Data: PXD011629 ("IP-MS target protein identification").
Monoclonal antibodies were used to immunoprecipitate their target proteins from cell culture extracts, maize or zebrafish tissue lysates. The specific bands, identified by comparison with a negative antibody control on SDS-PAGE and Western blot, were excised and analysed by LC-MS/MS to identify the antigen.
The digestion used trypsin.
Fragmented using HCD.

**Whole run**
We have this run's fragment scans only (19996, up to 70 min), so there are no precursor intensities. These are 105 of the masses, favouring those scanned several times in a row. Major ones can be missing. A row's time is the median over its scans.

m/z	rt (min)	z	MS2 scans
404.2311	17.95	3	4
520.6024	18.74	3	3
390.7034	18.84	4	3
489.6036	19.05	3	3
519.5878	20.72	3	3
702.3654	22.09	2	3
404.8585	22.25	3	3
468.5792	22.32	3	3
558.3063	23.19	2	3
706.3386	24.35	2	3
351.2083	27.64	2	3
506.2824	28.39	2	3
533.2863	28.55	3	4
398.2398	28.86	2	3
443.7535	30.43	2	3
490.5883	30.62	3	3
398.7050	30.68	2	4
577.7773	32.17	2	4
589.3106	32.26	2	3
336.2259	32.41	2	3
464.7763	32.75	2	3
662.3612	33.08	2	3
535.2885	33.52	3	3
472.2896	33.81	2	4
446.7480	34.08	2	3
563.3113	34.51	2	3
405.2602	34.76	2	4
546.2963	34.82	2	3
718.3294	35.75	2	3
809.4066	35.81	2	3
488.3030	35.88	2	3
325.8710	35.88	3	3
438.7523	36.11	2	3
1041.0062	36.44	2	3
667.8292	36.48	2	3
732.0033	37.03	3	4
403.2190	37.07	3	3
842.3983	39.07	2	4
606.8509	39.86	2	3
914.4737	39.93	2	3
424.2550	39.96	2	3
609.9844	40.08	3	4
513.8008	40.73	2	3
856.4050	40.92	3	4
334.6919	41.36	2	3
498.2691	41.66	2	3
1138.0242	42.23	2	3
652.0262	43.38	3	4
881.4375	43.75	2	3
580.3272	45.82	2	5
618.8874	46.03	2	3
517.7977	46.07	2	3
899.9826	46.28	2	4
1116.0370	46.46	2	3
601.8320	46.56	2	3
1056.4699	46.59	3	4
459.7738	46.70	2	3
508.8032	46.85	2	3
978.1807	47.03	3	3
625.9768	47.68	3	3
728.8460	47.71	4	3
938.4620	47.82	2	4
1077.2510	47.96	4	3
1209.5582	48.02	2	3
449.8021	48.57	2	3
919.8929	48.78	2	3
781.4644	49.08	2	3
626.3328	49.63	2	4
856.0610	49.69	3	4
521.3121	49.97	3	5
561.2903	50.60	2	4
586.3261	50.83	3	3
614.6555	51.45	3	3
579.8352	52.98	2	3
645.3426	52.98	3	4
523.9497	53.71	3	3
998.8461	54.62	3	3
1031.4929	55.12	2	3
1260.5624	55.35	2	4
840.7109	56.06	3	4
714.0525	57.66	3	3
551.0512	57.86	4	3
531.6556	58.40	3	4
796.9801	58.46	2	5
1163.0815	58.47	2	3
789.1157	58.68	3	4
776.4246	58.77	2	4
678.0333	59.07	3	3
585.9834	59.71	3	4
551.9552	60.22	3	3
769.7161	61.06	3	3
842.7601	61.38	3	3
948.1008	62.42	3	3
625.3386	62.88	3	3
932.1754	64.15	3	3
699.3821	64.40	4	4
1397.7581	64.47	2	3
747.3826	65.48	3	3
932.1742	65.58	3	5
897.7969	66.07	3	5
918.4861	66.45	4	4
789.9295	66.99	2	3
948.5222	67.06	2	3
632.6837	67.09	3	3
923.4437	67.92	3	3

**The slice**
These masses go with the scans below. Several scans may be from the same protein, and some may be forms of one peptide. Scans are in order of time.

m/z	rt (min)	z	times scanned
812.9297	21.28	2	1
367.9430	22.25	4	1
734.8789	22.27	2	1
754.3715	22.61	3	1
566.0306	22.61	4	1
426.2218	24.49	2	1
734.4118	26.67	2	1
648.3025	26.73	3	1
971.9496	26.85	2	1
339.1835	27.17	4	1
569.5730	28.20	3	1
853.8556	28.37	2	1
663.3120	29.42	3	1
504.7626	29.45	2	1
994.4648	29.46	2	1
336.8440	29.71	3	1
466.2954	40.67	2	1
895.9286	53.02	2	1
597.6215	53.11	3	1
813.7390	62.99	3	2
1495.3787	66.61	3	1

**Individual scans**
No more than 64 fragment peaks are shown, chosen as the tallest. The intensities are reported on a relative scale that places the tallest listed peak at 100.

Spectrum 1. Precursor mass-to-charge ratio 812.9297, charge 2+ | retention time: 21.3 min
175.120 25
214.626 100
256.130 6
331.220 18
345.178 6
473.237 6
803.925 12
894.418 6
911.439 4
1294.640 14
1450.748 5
First choice: SSVAQIKPSSGHDRR
Estimated confidence: 0.90
Fragment assignments: 175.120 y1, 256.130 b3-H2O, 331.220 y2, 345.178 b4, 473.237 b5, 803.925 prec-H2O++, 894.418 y8-NH3, 911.439 y8, 1294.640 b13, 1450.748 b14

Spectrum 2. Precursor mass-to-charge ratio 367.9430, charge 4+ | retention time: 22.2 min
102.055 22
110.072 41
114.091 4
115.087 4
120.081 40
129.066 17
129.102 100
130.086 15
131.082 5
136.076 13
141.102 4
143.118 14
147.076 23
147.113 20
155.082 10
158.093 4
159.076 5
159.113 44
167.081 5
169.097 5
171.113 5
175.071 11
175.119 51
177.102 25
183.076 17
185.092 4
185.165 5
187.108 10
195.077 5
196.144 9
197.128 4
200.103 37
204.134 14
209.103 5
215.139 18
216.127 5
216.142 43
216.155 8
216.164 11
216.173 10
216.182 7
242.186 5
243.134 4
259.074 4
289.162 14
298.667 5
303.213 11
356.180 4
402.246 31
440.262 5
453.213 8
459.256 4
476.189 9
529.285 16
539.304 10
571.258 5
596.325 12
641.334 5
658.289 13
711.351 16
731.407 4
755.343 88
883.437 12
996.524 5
First choice: SSVAQIKPSSGHDR
Estimated confidence: 0.99
Fragment assignments: 110.072 H immonium, 147.076 a2, 158.093 y1-NH3, 175.071 b2, 175.119 y1, 571.258 y5, 658.289 y6, 755.343 y7, 883.437 y8, 996.524 y9
Probable second peptide in the scan: LEM[Oxidation]DGHLNR, 3+, precursor 367.51. Ions: 243.134 b2, 289.162 y2, 402.246 y3, 539.304 y4, 596.325 y5, 711.351 y6

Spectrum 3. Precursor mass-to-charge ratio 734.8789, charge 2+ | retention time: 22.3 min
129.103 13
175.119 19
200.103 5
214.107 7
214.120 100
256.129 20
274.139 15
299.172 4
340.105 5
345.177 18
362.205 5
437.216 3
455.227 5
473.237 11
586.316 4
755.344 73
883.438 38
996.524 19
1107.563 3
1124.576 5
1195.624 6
The same neutral mass as scan 2, in a different charge state and at about the same time. Recurring here: scan 2's y1, y7, y8 and y9.
First choice: SSVAQIKPSSGHDR
Estimated confidence: 0.90
Fragment assignments: 175.119 y1, 200.103 internal AQ, 256.129 b3-H2O, 274.139 b3, 299.172 internal VAQ, 345.177 b4, 455.227 b5-H2O, 473.237 b5, 586.316 b6, 755.344 y7, 883.438 y8, 996.524 y9, 1107.563 y10-NH3, 1124.576 y10, 1195.624 y11

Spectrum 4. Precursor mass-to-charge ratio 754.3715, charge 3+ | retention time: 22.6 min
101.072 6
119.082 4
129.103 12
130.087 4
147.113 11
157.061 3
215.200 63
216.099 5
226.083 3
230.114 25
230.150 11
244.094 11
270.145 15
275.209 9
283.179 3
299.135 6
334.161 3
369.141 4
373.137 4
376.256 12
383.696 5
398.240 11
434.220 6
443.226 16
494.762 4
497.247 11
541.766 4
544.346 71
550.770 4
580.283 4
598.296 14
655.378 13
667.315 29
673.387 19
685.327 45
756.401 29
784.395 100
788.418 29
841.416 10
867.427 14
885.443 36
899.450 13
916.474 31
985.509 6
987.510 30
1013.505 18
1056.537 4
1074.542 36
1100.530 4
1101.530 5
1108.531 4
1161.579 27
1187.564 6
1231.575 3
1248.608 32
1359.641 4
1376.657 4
First choice: RNPETSVTQSSSAQDEPATKK
Estimated confidence: 0.99
Fragment assignments: 101.072 Q immonium, 129.103 y1-H2O, 130.087 y1-NH3, 147.113 y1, 216.099 internal QS, 230.114 internal TQ, 230.150 internal TK, 244.094 internal QD, 270.145 internal PAT, 275.209 y2, 334.161 b6-H2O++, 373.137 internal QDE, 376.256 y3, 383.696 b7-H2O++, 398.240 internal PATK, 434.220 b8-H2O++, 443.226 b8++, 497.247 b4, 541.766 b10-H2O++, 544.346 y5, 550.770 b10++, 580.283 b5-H2O, 598.296 b5, 655.378 y6-H2O, 667.315 b6-H2O, 673.387 y6, 685.327 b6, 756.401 a7, 784.395 b7, 788.418 y7, 867.427 b8-H2O, 885.443 b8, 899.450 y8-NH3, 916.474 y8, 985.509 a9, 987.510 y9, 1013.505 b9, 1056.537 y10-H2O, 1074.542 y10, 1100.530 b10, 1101.530 b10 iso1, 1161.579 y11, 1187.564 b11, 1231.575 y12-NH3, 1248.608 y12, 1359.641 y13-NH3, 1376.657 y13

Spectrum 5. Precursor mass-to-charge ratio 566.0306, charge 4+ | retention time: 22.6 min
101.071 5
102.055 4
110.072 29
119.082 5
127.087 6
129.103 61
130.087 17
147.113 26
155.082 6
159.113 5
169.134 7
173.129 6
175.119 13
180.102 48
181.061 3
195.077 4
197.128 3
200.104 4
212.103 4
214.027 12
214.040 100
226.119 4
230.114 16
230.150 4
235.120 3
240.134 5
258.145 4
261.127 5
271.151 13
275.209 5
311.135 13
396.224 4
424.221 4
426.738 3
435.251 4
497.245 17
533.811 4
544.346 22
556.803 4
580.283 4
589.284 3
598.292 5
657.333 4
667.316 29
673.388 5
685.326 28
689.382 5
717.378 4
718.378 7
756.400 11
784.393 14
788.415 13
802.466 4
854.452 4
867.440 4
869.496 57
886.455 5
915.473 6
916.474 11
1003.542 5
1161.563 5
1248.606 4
The same neutral mass as scan 4, at another charge and at about the same time. Shared peaks include that scan's y1, y2, y5, y6, y7, y8, y11 and y12.
First choice: RNPETSVTQSSSAQDEPATKK
Estimated confidence: 0.99
Fragment assignments: 101.071 Q immonium, 102.055 E immonium, 129.103 y1-H2O, 130.087 y1-NH3, 147.113 y1, 271.151 b2, 275.209 y2, 497.245 b4, 544.346 y5, 580.283 b5-H2O, 598.292 b5, 657.333 a6, 667.316 b6-H2O, 673.388 y6, 685.326 b6, 756.400 a7, 784.393 b7, 788.415 y7, 867.440 b8-H2O, 916.474 y8, 1161.563 y11, 1248.606 y12

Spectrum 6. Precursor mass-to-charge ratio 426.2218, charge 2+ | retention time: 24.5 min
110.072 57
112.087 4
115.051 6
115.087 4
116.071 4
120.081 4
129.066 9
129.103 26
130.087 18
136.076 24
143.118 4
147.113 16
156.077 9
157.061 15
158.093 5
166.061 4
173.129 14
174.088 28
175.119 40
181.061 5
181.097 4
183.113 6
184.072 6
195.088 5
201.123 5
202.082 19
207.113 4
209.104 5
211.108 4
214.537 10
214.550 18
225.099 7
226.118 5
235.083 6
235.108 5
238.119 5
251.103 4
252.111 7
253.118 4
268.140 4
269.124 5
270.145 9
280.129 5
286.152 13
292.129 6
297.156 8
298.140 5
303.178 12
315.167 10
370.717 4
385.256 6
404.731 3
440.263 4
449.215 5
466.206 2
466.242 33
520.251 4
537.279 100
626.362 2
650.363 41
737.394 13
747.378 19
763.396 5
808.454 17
First choice: NSLAYQR
Estimated confidence: 0.99
Fragment assignments: 112.087 R-NH3 immonium, 136.076 Y immonium, 158.093 y1-NH3, 173.129 internal SL-CO, 174.088 a2, 175.119 y1, 183.113 internal SL-H2O, 184.072 b2-H2O, 201.123 internal SL, 202.082 b2, 207.113 internal AY-CO, 235.108 internal AY, 286.152 y2-NH3, 292.129 internal YQ, 297.156 b3-H2O, 298.140 b3-NH3, 303.178 y2, 315.167 b3, 449.215 y3-NH3, 466.242 y3, 520.251 y4-NH3, 537.279 y4, 650.363 y5, 737.394 y6

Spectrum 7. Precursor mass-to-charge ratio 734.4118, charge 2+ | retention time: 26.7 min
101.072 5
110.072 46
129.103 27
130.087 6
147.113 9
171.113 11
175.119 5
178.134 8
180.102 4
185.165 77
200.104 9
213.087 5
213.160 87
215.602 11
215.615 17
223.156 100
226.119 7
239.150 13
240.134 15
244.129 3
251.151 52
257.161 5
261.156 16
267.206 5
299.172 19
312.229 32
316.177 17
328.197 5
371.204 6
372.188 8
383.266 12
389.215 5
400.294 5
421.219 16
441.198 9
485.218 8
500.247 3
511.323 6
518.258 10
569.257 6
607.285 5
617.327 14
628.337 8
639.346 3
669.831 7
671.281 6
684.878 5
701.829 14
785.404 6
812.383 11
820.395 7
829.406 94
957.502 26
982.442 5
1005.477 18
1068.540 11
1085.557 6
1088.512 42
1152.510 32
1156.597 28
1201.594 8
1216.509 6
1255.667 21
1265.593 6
First choice: VIVAQKPDVEQNK
Estimated confidence: 0.99
Fragment assignments: 101.072 Q immonium, 129.103 y1-H2O, 130.087 y1-NH3, 147.113 y1, 171.113 internal VA, 185.165 a2, 200.104 internal AQ, 213.087 internal PD, 213.160 b2, 244.129 y2-NH3, 257.161 internal QK, 261.156 y2, 299.172 internal VAQ, 312.229 b3, 328.197 internal AQK, 371.204 y3-H2O, 372.188 y3-NH3, 383.266 b4, 389.215 y3, 441.198 internal PDVE, 500.247 y4-H2O, 511.323 b5, 518.258 y4, 569.257 internal PDVEQ, 617.327 y5, 628.337 y11++, 684.878 y12++, 812.383 y7-NH3, 829.406 y7, 957.502 y8, 1068.540 y9-NH3, 1085.557 y9, 1156.597 y10, 1255.667 y11
Probable second peptide in the scan: HIM[Oxidation]GQNVADYM[Oxidation]R, 2+, precursor 733.83. Ions: 175.119 y1, 251.151 b2, 485.218 y3, 671.281 y5, 982.442 b9, 1216.509 y10

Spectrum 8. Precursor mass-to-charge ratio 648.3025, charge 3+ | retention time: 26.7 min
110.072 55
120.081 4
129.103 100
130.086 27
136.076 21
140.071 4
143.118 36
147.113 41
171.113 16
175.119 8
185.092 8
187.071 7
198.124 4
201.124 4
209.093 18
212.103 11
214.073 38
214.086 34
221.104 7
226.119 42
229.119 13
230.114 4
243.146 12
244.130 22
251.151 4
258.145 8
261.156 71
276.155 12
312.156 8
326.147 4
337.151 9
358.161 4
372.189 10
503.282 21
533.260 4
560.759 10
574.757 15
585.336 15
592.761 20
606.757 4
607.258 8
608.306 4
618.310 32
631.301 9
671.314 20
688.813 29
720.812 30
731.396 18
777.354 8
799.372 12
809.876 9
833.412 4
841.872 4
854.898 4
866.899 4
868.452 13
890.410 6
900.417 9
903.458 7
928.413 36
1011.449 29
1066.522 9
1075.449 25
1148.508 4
First choice: VANDRDQEM[Oxidation]HIDLENK
Estimated confidence: 0.99
Fragment assignments: 110.072 H immonium, 129.103 y1-H2O, 130.086 y1-NH3, 143.118 a2, 147.113 y1, 171.113 b2, 201.124 internal ID-CO, 229.119 internal ID, 243.146 y2-H2O, 244.130 y2-NH3, 251.151 internal HI, 261.156 y2, 358.161 internal DLE, 372.189 y3-H2O, 503.282 y4, 606.757 b10++, 618.310 y5, 671.314 b6, 720.812 b12++, 731.396 y6, 777.354 b13++, 799.372 b7, 841.872 b14++, 868.452 y7, 900.417 a8, 928.413 b8, 1011.449 b9-CH4SO, 1075.449 b9, 1148.508 b10-CH4SO

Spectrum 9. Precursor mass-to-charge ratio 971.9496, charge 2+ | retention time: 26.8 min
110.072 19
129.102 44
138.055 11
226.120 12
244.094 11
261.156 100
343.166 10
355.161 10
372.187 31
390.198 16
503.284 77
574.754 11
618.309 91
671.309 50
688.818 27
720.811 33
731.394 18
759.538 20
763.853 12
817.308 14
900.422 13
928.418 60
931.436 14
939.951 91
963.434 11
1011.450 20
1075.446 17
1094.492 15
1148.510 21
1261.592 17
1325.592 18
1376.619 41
Same neutral mass as scan 8, in a different charge state and at about the same time. The peaks in common include scan 8's b6, b8, b9, b12++, y2, y4, y5 and y6.
First choice: VANDRDQEM[Oxidation]HIDLENK
Estimated confidence: 0.99
Fragment assignments: 110.072 H immonium, 129.102 y1-H2O, 244.094 internal DQ, 261.156 y2, 372.187 y3-H2O, 390.198 y3, 503.284 y4, 618.309 y5, 671.309 b6, 720.811 b12++, 731.394 y6, 763.853 y12-NH3++, 900.422 a8, 928.418 b8, 939.951 prec-CH4SO++, 963.434 prec-NH3++, 1011.450 b9-CH4SO, 1075.446 b9, 1148.510 b10-CH4SO, 1261.592 b11-CH4SO, 1325.592 b11, 1376.619 b12-CH4SO

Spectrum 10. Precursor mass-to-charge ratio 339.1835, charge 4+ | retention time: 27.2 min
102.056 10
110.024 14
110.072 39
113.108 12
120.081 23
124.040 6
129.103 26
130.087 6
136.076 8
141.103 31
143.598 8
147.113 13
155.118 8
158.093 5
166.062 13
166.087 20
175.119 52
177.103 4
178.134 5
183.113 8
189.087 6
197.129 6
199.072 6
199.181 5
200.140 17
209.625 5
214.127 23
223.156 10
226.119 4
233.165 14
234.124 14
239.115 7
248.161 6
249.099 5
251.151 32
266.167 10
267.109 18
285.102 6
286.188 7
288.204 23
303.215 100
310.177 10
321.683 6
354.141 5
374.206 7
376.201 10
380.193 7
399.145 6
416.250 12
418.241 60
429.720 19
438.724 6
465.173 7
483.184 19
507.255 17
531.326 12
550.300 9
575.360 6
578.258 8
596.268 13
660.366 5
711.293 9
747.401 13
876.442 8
First choice: NILHESEIDKR
Estimated confidence: 0.99
Fragment assignments: 102.056 E immonium, 110.072 H immonium, 143.598 y2-NH3++, 158.093 y1-NH3, 175.119 y1, 200.140 a2, 209.625 y3++, 223.156 internal LH-CO, 239.115 internal HE-CO, 249.099 internal HE-H2O, 251.151 internal LH, 266.167 y4++, 267.109 internal HE, 286.188 y2-NH3, 303.215 y2, 321.683 y5-H2O++, 354.141 internal HES, 374.206 y6++, 376.201 y9+++, 380.193 internal LHE, 418.241 y3, 429.720 y7-H2O++, 438.724 y7++, 483.184 internal HESE, 507.255 y8++, 531.326 y4, 660.366 y5, 747.401 y6, 876.442 y7

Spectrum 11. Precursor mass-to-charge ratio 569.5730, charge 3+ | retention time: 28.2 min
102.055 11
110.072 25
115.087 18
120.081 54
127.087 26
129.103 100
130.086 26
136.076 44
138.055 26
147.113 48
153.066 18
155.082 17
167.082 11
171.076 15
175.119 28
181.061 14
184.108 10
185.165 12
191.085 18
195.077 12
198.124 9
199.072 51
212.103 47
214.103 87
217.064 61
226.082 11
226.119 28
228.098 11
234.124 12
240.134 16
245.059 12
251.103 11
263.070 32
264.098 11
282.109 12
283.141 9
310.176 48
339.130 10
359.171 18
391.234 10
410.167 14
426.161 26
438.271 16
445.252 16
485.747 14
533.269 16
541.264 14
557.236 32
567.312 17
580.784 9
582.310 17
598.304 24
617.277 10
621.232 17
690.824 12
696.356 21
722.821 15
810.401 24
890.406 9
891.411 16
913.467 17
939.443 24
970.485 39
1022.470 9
First choice: M[Oxidation]DPNFM[Oxidation]ENEEKYK
Estimated confidence: 0.99
Fragment assignments: 102.055 E immonium, 120.081 F immonium, 129.103 y1-H2O, 130.086 y1-NH3, 136.076 Y immonium, 147.113 y1, 199.072 b2-CH4SO, 245.059 b2-H2O, 263.070 b2, 310.176 y2, 359.171 internal PNF, 410.167 b4-CH4SO, 438.271 y3, 557.236 b5-CH4SO, 567.312 y4, 617.277 y9++, 621.232 b5, 690.824 y11-CH4SO++, 696.356 y5, 722.821 y11++, 810.401 y6, 939.443 y7

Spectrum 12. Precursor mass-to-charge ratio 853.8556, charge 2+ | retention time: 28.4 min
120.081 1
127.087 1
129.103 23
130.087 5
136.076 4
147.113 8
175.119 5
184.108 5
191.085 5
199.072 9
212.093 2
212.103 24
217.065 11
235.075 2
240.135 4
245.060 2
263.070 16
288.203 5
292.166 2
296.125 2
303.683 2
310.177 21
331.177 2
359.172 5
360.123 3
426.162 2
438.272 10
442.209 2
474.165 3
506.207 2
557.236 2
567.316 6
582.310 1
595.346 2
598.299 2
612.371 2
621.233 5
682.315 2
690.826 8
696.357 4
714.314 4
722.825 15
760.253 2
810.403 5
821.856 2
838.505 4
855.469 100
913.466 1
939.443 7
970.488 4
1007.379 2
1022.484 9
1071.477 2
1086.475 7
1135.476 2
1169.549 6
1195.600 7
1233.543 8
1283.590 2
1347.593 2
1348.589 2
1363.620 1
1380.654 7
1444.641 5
The same neutral mass as scan 11, at another charge and at about the same time. Shared peaks include scan 11's y1, y2, y3, y4, y5, y6, y7 and y11++.
First choice: M[Oxidation]DPNFM[Oxidation]ENEEKYK
Estimated confidence: 0.99
Fragment assignments: 120.081 F immonium, 129.103 y1-H2O, 130.087 y1-NH3, 136.076 Y immonium, 147.113 y1, 199.072 b2-CH4SO, 235.075 a2, 245.060 b2-H2O, 263.070 b2, 292.166 y2-H2O, 296.125 b3-CH4SO, 310.177 y2, 359.172 internal PNF, 360.123 b3, 438.272 y3, 474.165 b4, 506.207 internal PNFM[Oxidation], 557.236 b5-CH4SO, 567.316 y4, 621.233 b5, 690.826 y11-CH4SO++, 696.357 y5, 714.314 y11-NH3++, 722.825 y11++, 810.403 y6, 821.856 prec-CH4SO++, 939.443 y7, 1022.484 y8-CH4SO, 1086.475 y8, 1169.549 y9-CH4SO, 1233.543 y9, 1283.590 y10-CH4SO, 1347.593 y10, 1348.589 y10 iso1, 1444.641 y11

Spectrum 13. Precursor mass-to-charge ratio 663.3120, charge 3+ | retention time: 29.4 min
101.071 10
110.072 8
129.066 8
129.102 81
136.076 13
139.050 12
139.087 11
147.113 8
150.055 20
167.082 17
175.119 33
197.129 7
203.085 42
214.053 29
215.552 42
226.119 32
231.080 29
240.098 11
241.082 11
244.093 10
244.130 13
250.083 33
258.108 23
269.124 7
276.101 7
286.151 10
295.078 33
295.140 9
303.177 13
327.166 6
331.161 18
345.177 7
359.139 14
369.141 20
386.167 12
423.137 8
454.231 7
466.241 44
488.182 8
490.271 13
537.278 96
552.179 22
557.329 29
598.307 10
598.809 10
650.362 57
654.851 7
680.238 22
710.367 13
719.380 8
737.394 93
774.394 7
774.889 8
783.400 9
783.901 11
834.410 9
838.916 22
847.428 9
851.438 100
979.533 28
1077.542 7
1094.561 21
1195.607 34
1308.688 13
Against scan 6, the neutral mass is about 1136.49 Da heavier. Recurring here: scan 6's y1, y2, y3, y4, y5 and y6.
First choice: M[Oxidation]M[Oxidation]QEQITDKNSLAYQR
Estimated confidence: 0.99
Fragment assignments: 101.071 Q immonium, 136.076 Y immonium, 175.119 y1, 231.080 b2-CH4SO, 240.098 internal QE-H2O, 244.130 internal DK, 258.108 internal QE, 276.101 internal M[Oxidation]Q, 286.151 y2-NH3, 295.078 b2, 303.177 y2, 327.166 internal TDK-H2O, 345.177 internal TDK, 359.139 b3-CH4SO, 386.167 internal QEQ, 423.137 b3, 466.241 y3, 488.182 b4-CH4SO, 490.271 y8++, 537.278 y4, 552.179 b4, 598.307 y10++, 598.809 y10++ iso1, 650.362 y5, 654.851 y11++, 680.238 b5, 710.367 y12-NH3++, 719.380 y6-H2O, 737.394 y6, 774.394 y13-H2O++, 774.889 y13-NH3++, 783.400 y13++, 783.901 y13++ iso1, 834.410 y7-NH3, 838.916 y14-NH3++, 847.428 y14++, 851.438 y7, 979.533 y8, 1077.542 y9-NH3, 1094.561 y9, 1195.607 y10, 1308.688 y11

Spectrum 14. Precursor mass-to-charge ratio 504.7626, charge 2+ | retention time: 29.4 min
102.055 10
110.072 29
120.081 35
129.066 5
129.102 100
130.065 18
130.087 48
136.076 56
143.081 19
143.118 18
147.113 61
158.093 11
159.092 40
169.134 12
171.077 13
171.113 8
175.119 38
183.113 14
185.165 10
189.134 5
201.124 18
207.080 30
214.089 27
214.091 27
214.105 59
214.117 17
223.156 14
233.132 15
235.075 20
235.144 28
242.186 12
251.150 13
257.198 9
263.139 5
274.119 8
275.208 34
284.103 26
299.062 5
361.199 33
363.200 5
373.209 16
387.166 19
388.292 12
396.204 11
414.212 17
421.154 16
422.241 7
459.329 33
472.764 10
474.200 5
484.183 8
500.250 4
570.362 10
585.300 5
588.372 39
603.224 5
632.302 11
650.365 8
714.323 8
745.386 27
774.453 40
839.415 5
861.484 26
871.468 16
First choice: M[Oxidation]SWEALKK
Estimated confidence: 0.99
Fragment assignments: 102.055 E immonium, 129.102 y1-H2O, 130.087 y1-NH3, 147.113 y1, 159.092 W immonium, 171.077 b2-CH4SO, 207.080 a2, 235.075 b2, 257.198 y2-H2O, 275.208 y2, 387.166 internal WEA, 388.292 y3, 421.154 b3, 422.241 y7-H2O++, 459.329 y4, 472.764 prec-CH4SO++, 474.200 internal SWEA, 500.250 internal WEAL, 570.362 y5-H2O, 588.372 y5, 603.224 b5-H2O, 774.453 y6, 861.484 y7

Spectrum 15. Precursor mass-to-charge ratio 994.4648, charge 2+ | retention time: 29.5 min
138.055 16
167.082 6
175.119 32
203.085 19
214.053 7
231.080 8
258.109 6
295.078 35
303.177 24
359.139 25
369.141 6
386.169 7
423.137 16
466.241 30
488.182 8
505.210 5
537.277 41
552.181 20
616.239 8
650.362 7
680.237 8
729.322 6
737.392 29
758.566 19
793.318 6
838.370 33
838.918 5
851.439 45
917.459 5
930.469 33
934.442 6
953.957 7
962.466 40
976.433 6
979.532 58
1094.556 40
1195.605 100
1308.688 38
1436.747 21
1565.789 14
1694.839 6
Same neutral mass as scan 13, at another charge and at about the same time. The peaks in common include that scan's y4, y5, y6, y7, y8, y9, y10 and y11.
First choice: M[Oxidation]M[Oxidation]QEQITDKNSLAYQR
Estimated confidence: 0.99
Fragment assignments: 175.119 y1, 231.080 b2-CH4SO, 258.109 internal QE, 295.078 b2, 303.177 y2, 359.139 b3-CH4SO, 386.169 internal QEQ, 423.137 b3, 466.241 y3, 488.182 b4-CH4SO, 537.277 y4, 552.181 b4, 616.239 b5-CH4SO, 650.362 y5, 680.237 b5, 729.322 b6-CH4SO, 737.392 y6, 793.318 b6, 838.918 y14-NH3++, 851.439 y7, 962.466 prec-CH4SO++, 979.532 y8, 1094.556 y9, 1195.605 y10, 1308.688 y11, 1436.747 y12, 1565.789 y13

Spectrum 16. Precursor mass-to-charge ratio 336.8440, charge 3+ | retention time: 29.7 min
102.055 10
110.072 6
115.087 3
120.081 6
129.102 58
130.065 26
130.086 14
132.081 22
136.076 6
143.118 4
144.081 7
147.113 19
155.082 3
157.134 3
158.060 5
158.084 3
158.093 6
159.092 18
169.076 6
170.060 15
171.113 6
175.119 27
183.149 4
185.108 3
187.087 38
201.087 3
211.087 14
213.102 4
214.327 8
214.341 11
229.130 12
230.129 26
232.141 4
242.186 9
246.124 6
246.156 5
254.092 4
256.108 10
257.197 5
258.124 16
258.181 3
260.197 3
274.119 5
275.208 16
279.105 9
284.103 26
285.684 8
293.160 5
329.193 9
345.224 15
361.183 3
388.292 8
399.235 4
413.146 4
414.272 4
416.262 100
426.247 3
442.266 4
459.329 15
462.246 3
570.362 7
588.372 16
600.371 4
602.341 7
Same neutral mass as scan 14, at another charge and at about the same time. Shared peaks include scan 14's y1, y2, y3, y4 and y5.
First choice: M[Oxidation]SWEALKK
Estimated confidence: 0.99
Fragment assignments: 102.055 E immonium, 129.102 y1-H2O, 130.086 y1-NH3, 147.113 y1, 159.092 W immonium, 257.197 y2-H2O, 258.181 y2-NH3, 275.208 y2, 285.684 y5-H2O++, 388.292 y3, 459.329 y4, 570.362 y5-H2O, 588.372 y5

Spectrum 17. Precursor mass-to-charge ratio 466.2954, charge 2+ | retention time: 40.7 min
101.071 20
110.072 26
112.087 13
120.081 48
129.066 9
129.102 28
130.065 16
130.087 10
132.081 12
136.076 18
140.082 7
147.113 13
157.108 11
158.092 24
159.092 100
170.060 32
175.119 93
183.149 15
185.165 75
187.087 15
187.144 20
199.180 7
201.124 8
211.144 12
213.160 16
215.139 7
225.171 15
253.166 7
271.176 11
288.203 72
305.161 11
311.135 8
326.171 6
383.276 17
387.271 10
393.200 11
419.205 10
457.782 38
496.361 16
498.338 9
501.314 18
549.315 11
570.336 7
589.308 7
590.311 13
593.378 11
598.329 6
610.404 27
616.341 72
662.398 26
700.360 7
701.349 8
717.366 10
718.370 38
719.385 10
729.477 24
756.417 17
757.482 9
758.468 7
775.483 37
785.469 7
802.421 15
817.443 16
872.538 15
First choice: RLILNFR
Estimated confidence: 0.99
Fragment assignments: 112.087 R-NH3 immonium, 120.081 F immonium, 157.108 y1-H2O, 158.092 y1-NH3, 175.119 y1, 253.166 b2-NH3, 305.161 y2-NH3, 383.276 b3, 419.205 y3-NH3, 457.782 prec-NH3++, 496.361 b4, 549.315 y4, 593.378 b5-NH3, 610.404 b5, 662.398 y5, 775.483 y6

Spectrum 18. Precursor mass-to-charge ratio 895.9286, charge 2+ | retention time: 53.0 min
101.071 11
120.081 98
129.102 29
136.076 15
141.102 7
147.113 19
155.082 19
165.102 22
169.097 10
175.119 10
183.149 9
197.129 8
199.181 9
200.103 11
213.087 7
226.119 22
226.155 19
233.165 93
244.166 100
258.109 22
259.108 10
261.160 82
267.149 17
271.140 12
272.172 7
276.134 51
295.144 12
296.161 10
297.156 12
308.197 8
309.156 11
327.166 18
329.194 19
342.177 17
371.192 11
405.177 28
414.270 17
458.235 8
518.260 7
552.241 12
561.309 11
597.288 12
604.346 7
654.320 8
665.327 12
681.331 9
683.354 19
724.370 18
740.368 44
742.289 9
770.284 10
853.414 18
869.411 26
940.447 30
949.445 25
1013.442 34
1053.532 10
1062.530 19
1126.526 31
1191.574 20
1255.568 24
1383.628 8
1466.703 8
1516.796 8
First choice: IFFQELC[Carbamidomethyl]EYM[Oxidation]GLPK
Estimated confidence: 0.99
Fragment assignments: 101.071 Q immonium, 120.081 F immonium, 129.102 y1-H2O, 136.076 Y immonium, 147.113 y1, 226.155 y2-H2O, 233.165 a2, 244.166 y2, 258.109 internal QE, 261.160 b2, 267.149 internal FF-CO, 276.134 internal FQ, 295.144 internal FF, 371.192 internal QEL, 405.177 internal FQE, 414.270 y4, 518.260 internal FQEL, 561.309 y5, 665.327 b5, 724.370 y6, 853.414 y7, 949.445 y8-CH4SO, 1013.442 y8, 1062.530 y9-CH4SO, 1126.526 y9, 1191.574 y10-CH4SO, 1255.568 y10, 1383.628 y11, 1466.703 y12-CH4SO

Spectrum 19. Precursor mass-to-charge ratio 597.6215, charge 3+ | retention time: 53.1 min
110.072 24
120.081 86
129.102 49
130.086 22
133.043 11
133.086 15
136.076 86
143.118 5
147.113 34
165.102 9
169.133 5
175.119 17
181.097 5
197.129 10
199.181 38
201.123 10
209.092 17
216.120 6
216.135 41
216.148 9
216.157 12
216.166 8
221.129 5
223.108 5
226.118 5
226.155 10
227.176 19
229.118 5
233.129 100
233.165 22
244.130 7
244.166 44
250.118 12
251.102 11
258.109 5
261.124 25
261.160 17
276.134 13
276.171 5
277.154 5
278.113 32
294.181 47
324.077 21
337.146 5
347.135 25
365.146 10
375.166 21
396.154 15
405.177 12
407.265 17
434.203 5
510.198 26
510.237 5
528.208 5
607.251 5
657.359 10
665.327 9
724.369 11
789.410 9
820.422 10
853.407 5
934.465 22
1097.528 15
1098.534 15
Same neutral mass as scan 18, at another charge and at about the same time. The peaks in common include scan 18's b2, b5, y1, y2, y6 and y7.
First choice: IFFQELC[Carbamidomethyl]EYM[Oxidation]GLPK
Estimated confidence: 0.90
Fragment assignments: 120.081 F immonium, 129.102 y1-H2O, 130.086 y1-NH3, 133.043 C(cam) immonium, 136.076 Y immonium, 147.113 y1, 226.155 y2-H2O, 233.165 a2, 244.166 y2, 261.160 b2, 405.177 internal FQE, 665.327 b5, 724.369 y6, 789.410 y7-CH4SO, 853.407 y7

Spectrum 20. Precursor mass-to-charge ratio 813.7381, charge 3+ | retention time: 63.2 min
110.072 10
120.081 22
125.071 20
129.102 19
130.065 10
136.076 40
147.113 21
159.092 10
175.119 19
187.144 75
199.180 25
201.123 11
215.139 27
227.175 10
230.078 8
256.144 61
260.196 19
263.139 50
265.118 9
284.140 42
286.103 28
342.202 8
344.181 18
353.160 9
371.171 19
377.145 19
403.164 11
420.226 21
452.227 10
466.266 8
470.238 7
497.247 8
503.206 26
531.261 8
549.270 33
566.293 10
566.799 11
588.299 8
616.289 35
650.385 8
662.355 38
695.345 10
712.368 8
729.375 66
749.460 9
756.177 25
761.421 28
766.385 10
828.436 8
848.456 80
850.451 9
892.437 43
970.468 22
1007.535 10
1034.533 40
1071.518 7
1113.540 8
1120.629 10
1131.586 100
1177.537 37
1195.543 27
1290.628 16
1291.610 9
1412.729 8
First choice: M[Oxidation]FAHLLYTDSLPWSVLEC[Carbamidomethyl]IK
Estimated confidence: 0.99
Fragment assignments: 110.072 H immonium, 120.081 F immonium, 129.102 y1-H2O, 136.076 Y immonium, 147.113 y1, 159.092 W immonium, 199.180 internal LL-CO, 201.123 internal SL, 227.175 internal LL, 256.144 internal PW-CO, 260.196 y2, 265.118 internal YT, 284.140 internal PW, 342.202 internal VLE, 353.160 internal PWS-H2O, 371.171 internal PWS, 403.164 internal LEC[Carbamidomethyl], 420.226 y3, 470.238 internal PWSV, 497.247 b8++, 503.206 b4, 531.261 y4-H2O, 549.270 y4, 566.293 y9++, 566.799 y9++ iso1, 588.299 a5, 616.289 b5, 662.355 y5, 712.368 internal PWSVLE, 729.375 b6, 761.421 y6, 828.436 b7-CH4SO, 848.456 y7, 892.437 b7, 1034.533 y8, 1131.586 y9, 1177.537 b10-H2O, 1195.543 b10, 1290.628 b11-H2O

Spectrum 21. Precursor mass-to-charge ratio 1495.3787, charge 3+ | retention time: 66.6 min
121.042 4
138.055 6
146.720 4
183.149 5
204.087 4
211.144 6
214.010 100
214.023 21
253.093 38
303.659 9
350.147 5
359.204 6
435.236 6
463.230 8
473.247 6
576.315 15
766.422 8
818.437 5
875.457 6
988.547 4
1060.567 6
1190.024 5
First choice: DHPIILEGLDLVEEDDQFTHM[Oxidation]LPLEDDYNPEDVLNVFK via the M+1 peak
Estimated confidence: 0.55
Fragment assignments: 253.093 b2, 350.147 b3, 435.236 a4, 463.230 b4, 576.315 b5, 818.437 b7, 875.457 b8, 988.547 b9, 1060.567 y9

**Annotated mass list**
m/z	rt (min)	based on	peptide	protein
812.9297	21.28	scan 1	SSVAQIKPSSGHDRR	CWC22
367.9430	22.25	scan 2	SSVAQIKPSSGHDR	CWC22
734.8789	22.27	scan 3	SSVAQIKPSSGHDR	CWC22
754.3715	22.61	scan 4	RNPETSVTQSSSAQDEPATKK	CWC22
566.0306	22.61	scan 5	RNPETSVTQSSSAQDEPATKK	CWC22
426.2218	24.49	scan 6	NSLAYQR	CWC22
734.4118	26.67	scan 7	VIVAQKPDVEQNK	CWC22
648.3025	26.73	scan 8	VANDRDQEM[Oxidation]HIDLENK	CWC22
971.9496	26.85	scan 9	VANDRDQEM[Oxidation]HIDLENK	CWC22
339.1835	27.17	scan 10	NILHESEIDKR	CWC22
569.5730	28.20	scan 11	M[Oxidation]DPNFM[Oxidation]ENEEKYK	CWC22
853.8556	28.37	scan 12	M[Oxidation]DPNFM[Oxidation]ENEEKYK	CWC22
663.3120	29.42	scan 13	M[Oxidation]M[Oxidation]QEQITDKNSLAYQR	CWC22
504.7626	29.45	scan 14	M[Oxidation]SWEALKK	CWC22
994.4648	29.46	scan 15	M[Oxidation]M[Oxidation]QEQITDKNSLAYQR	CWC22
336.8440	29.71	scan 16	M[Oxidation]SWEALKK	CWC22
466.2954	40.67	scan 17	RLILNFR	CWC22
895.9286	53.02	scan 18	IFFQELC[Carbamidomethyl]EYM[Oxidation]GLPK	CWC22
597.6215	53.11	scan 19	IFFQELC[Carbamidomethyl]EYM[Oxidation]GLPK	CWC22
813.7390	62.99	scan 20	M[Oxidation]FAHLLYTDSLPWSVLEC[Carbamidomethyl]IK	CWC22
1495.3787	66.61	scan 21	DHPIILEGLDLVEEDDQFTHM[Oxidation]LPLEDDYNPEDVLNVFK via the M+1 peak (uncertain)	CWC22, if the peptide is right

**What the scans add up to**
- Scans 1, 2, 3, 4, 5, 6, 7, 8, 9, 10, 11, 12, 13, 14, 15, 16, 17, 18, 19 and 20: 13 peptides of Pre-mRNA-splicing factor CWC22 homolog (CWC22, Q9HCG8, Homo sapiens). These scans cover residues 3-17, 97-117, 141-164, 236-242, 321-331, 387-399, 550-569, 585-598, 653-665 and 800-815 of its 908 residues. Scan 21 may belong here too.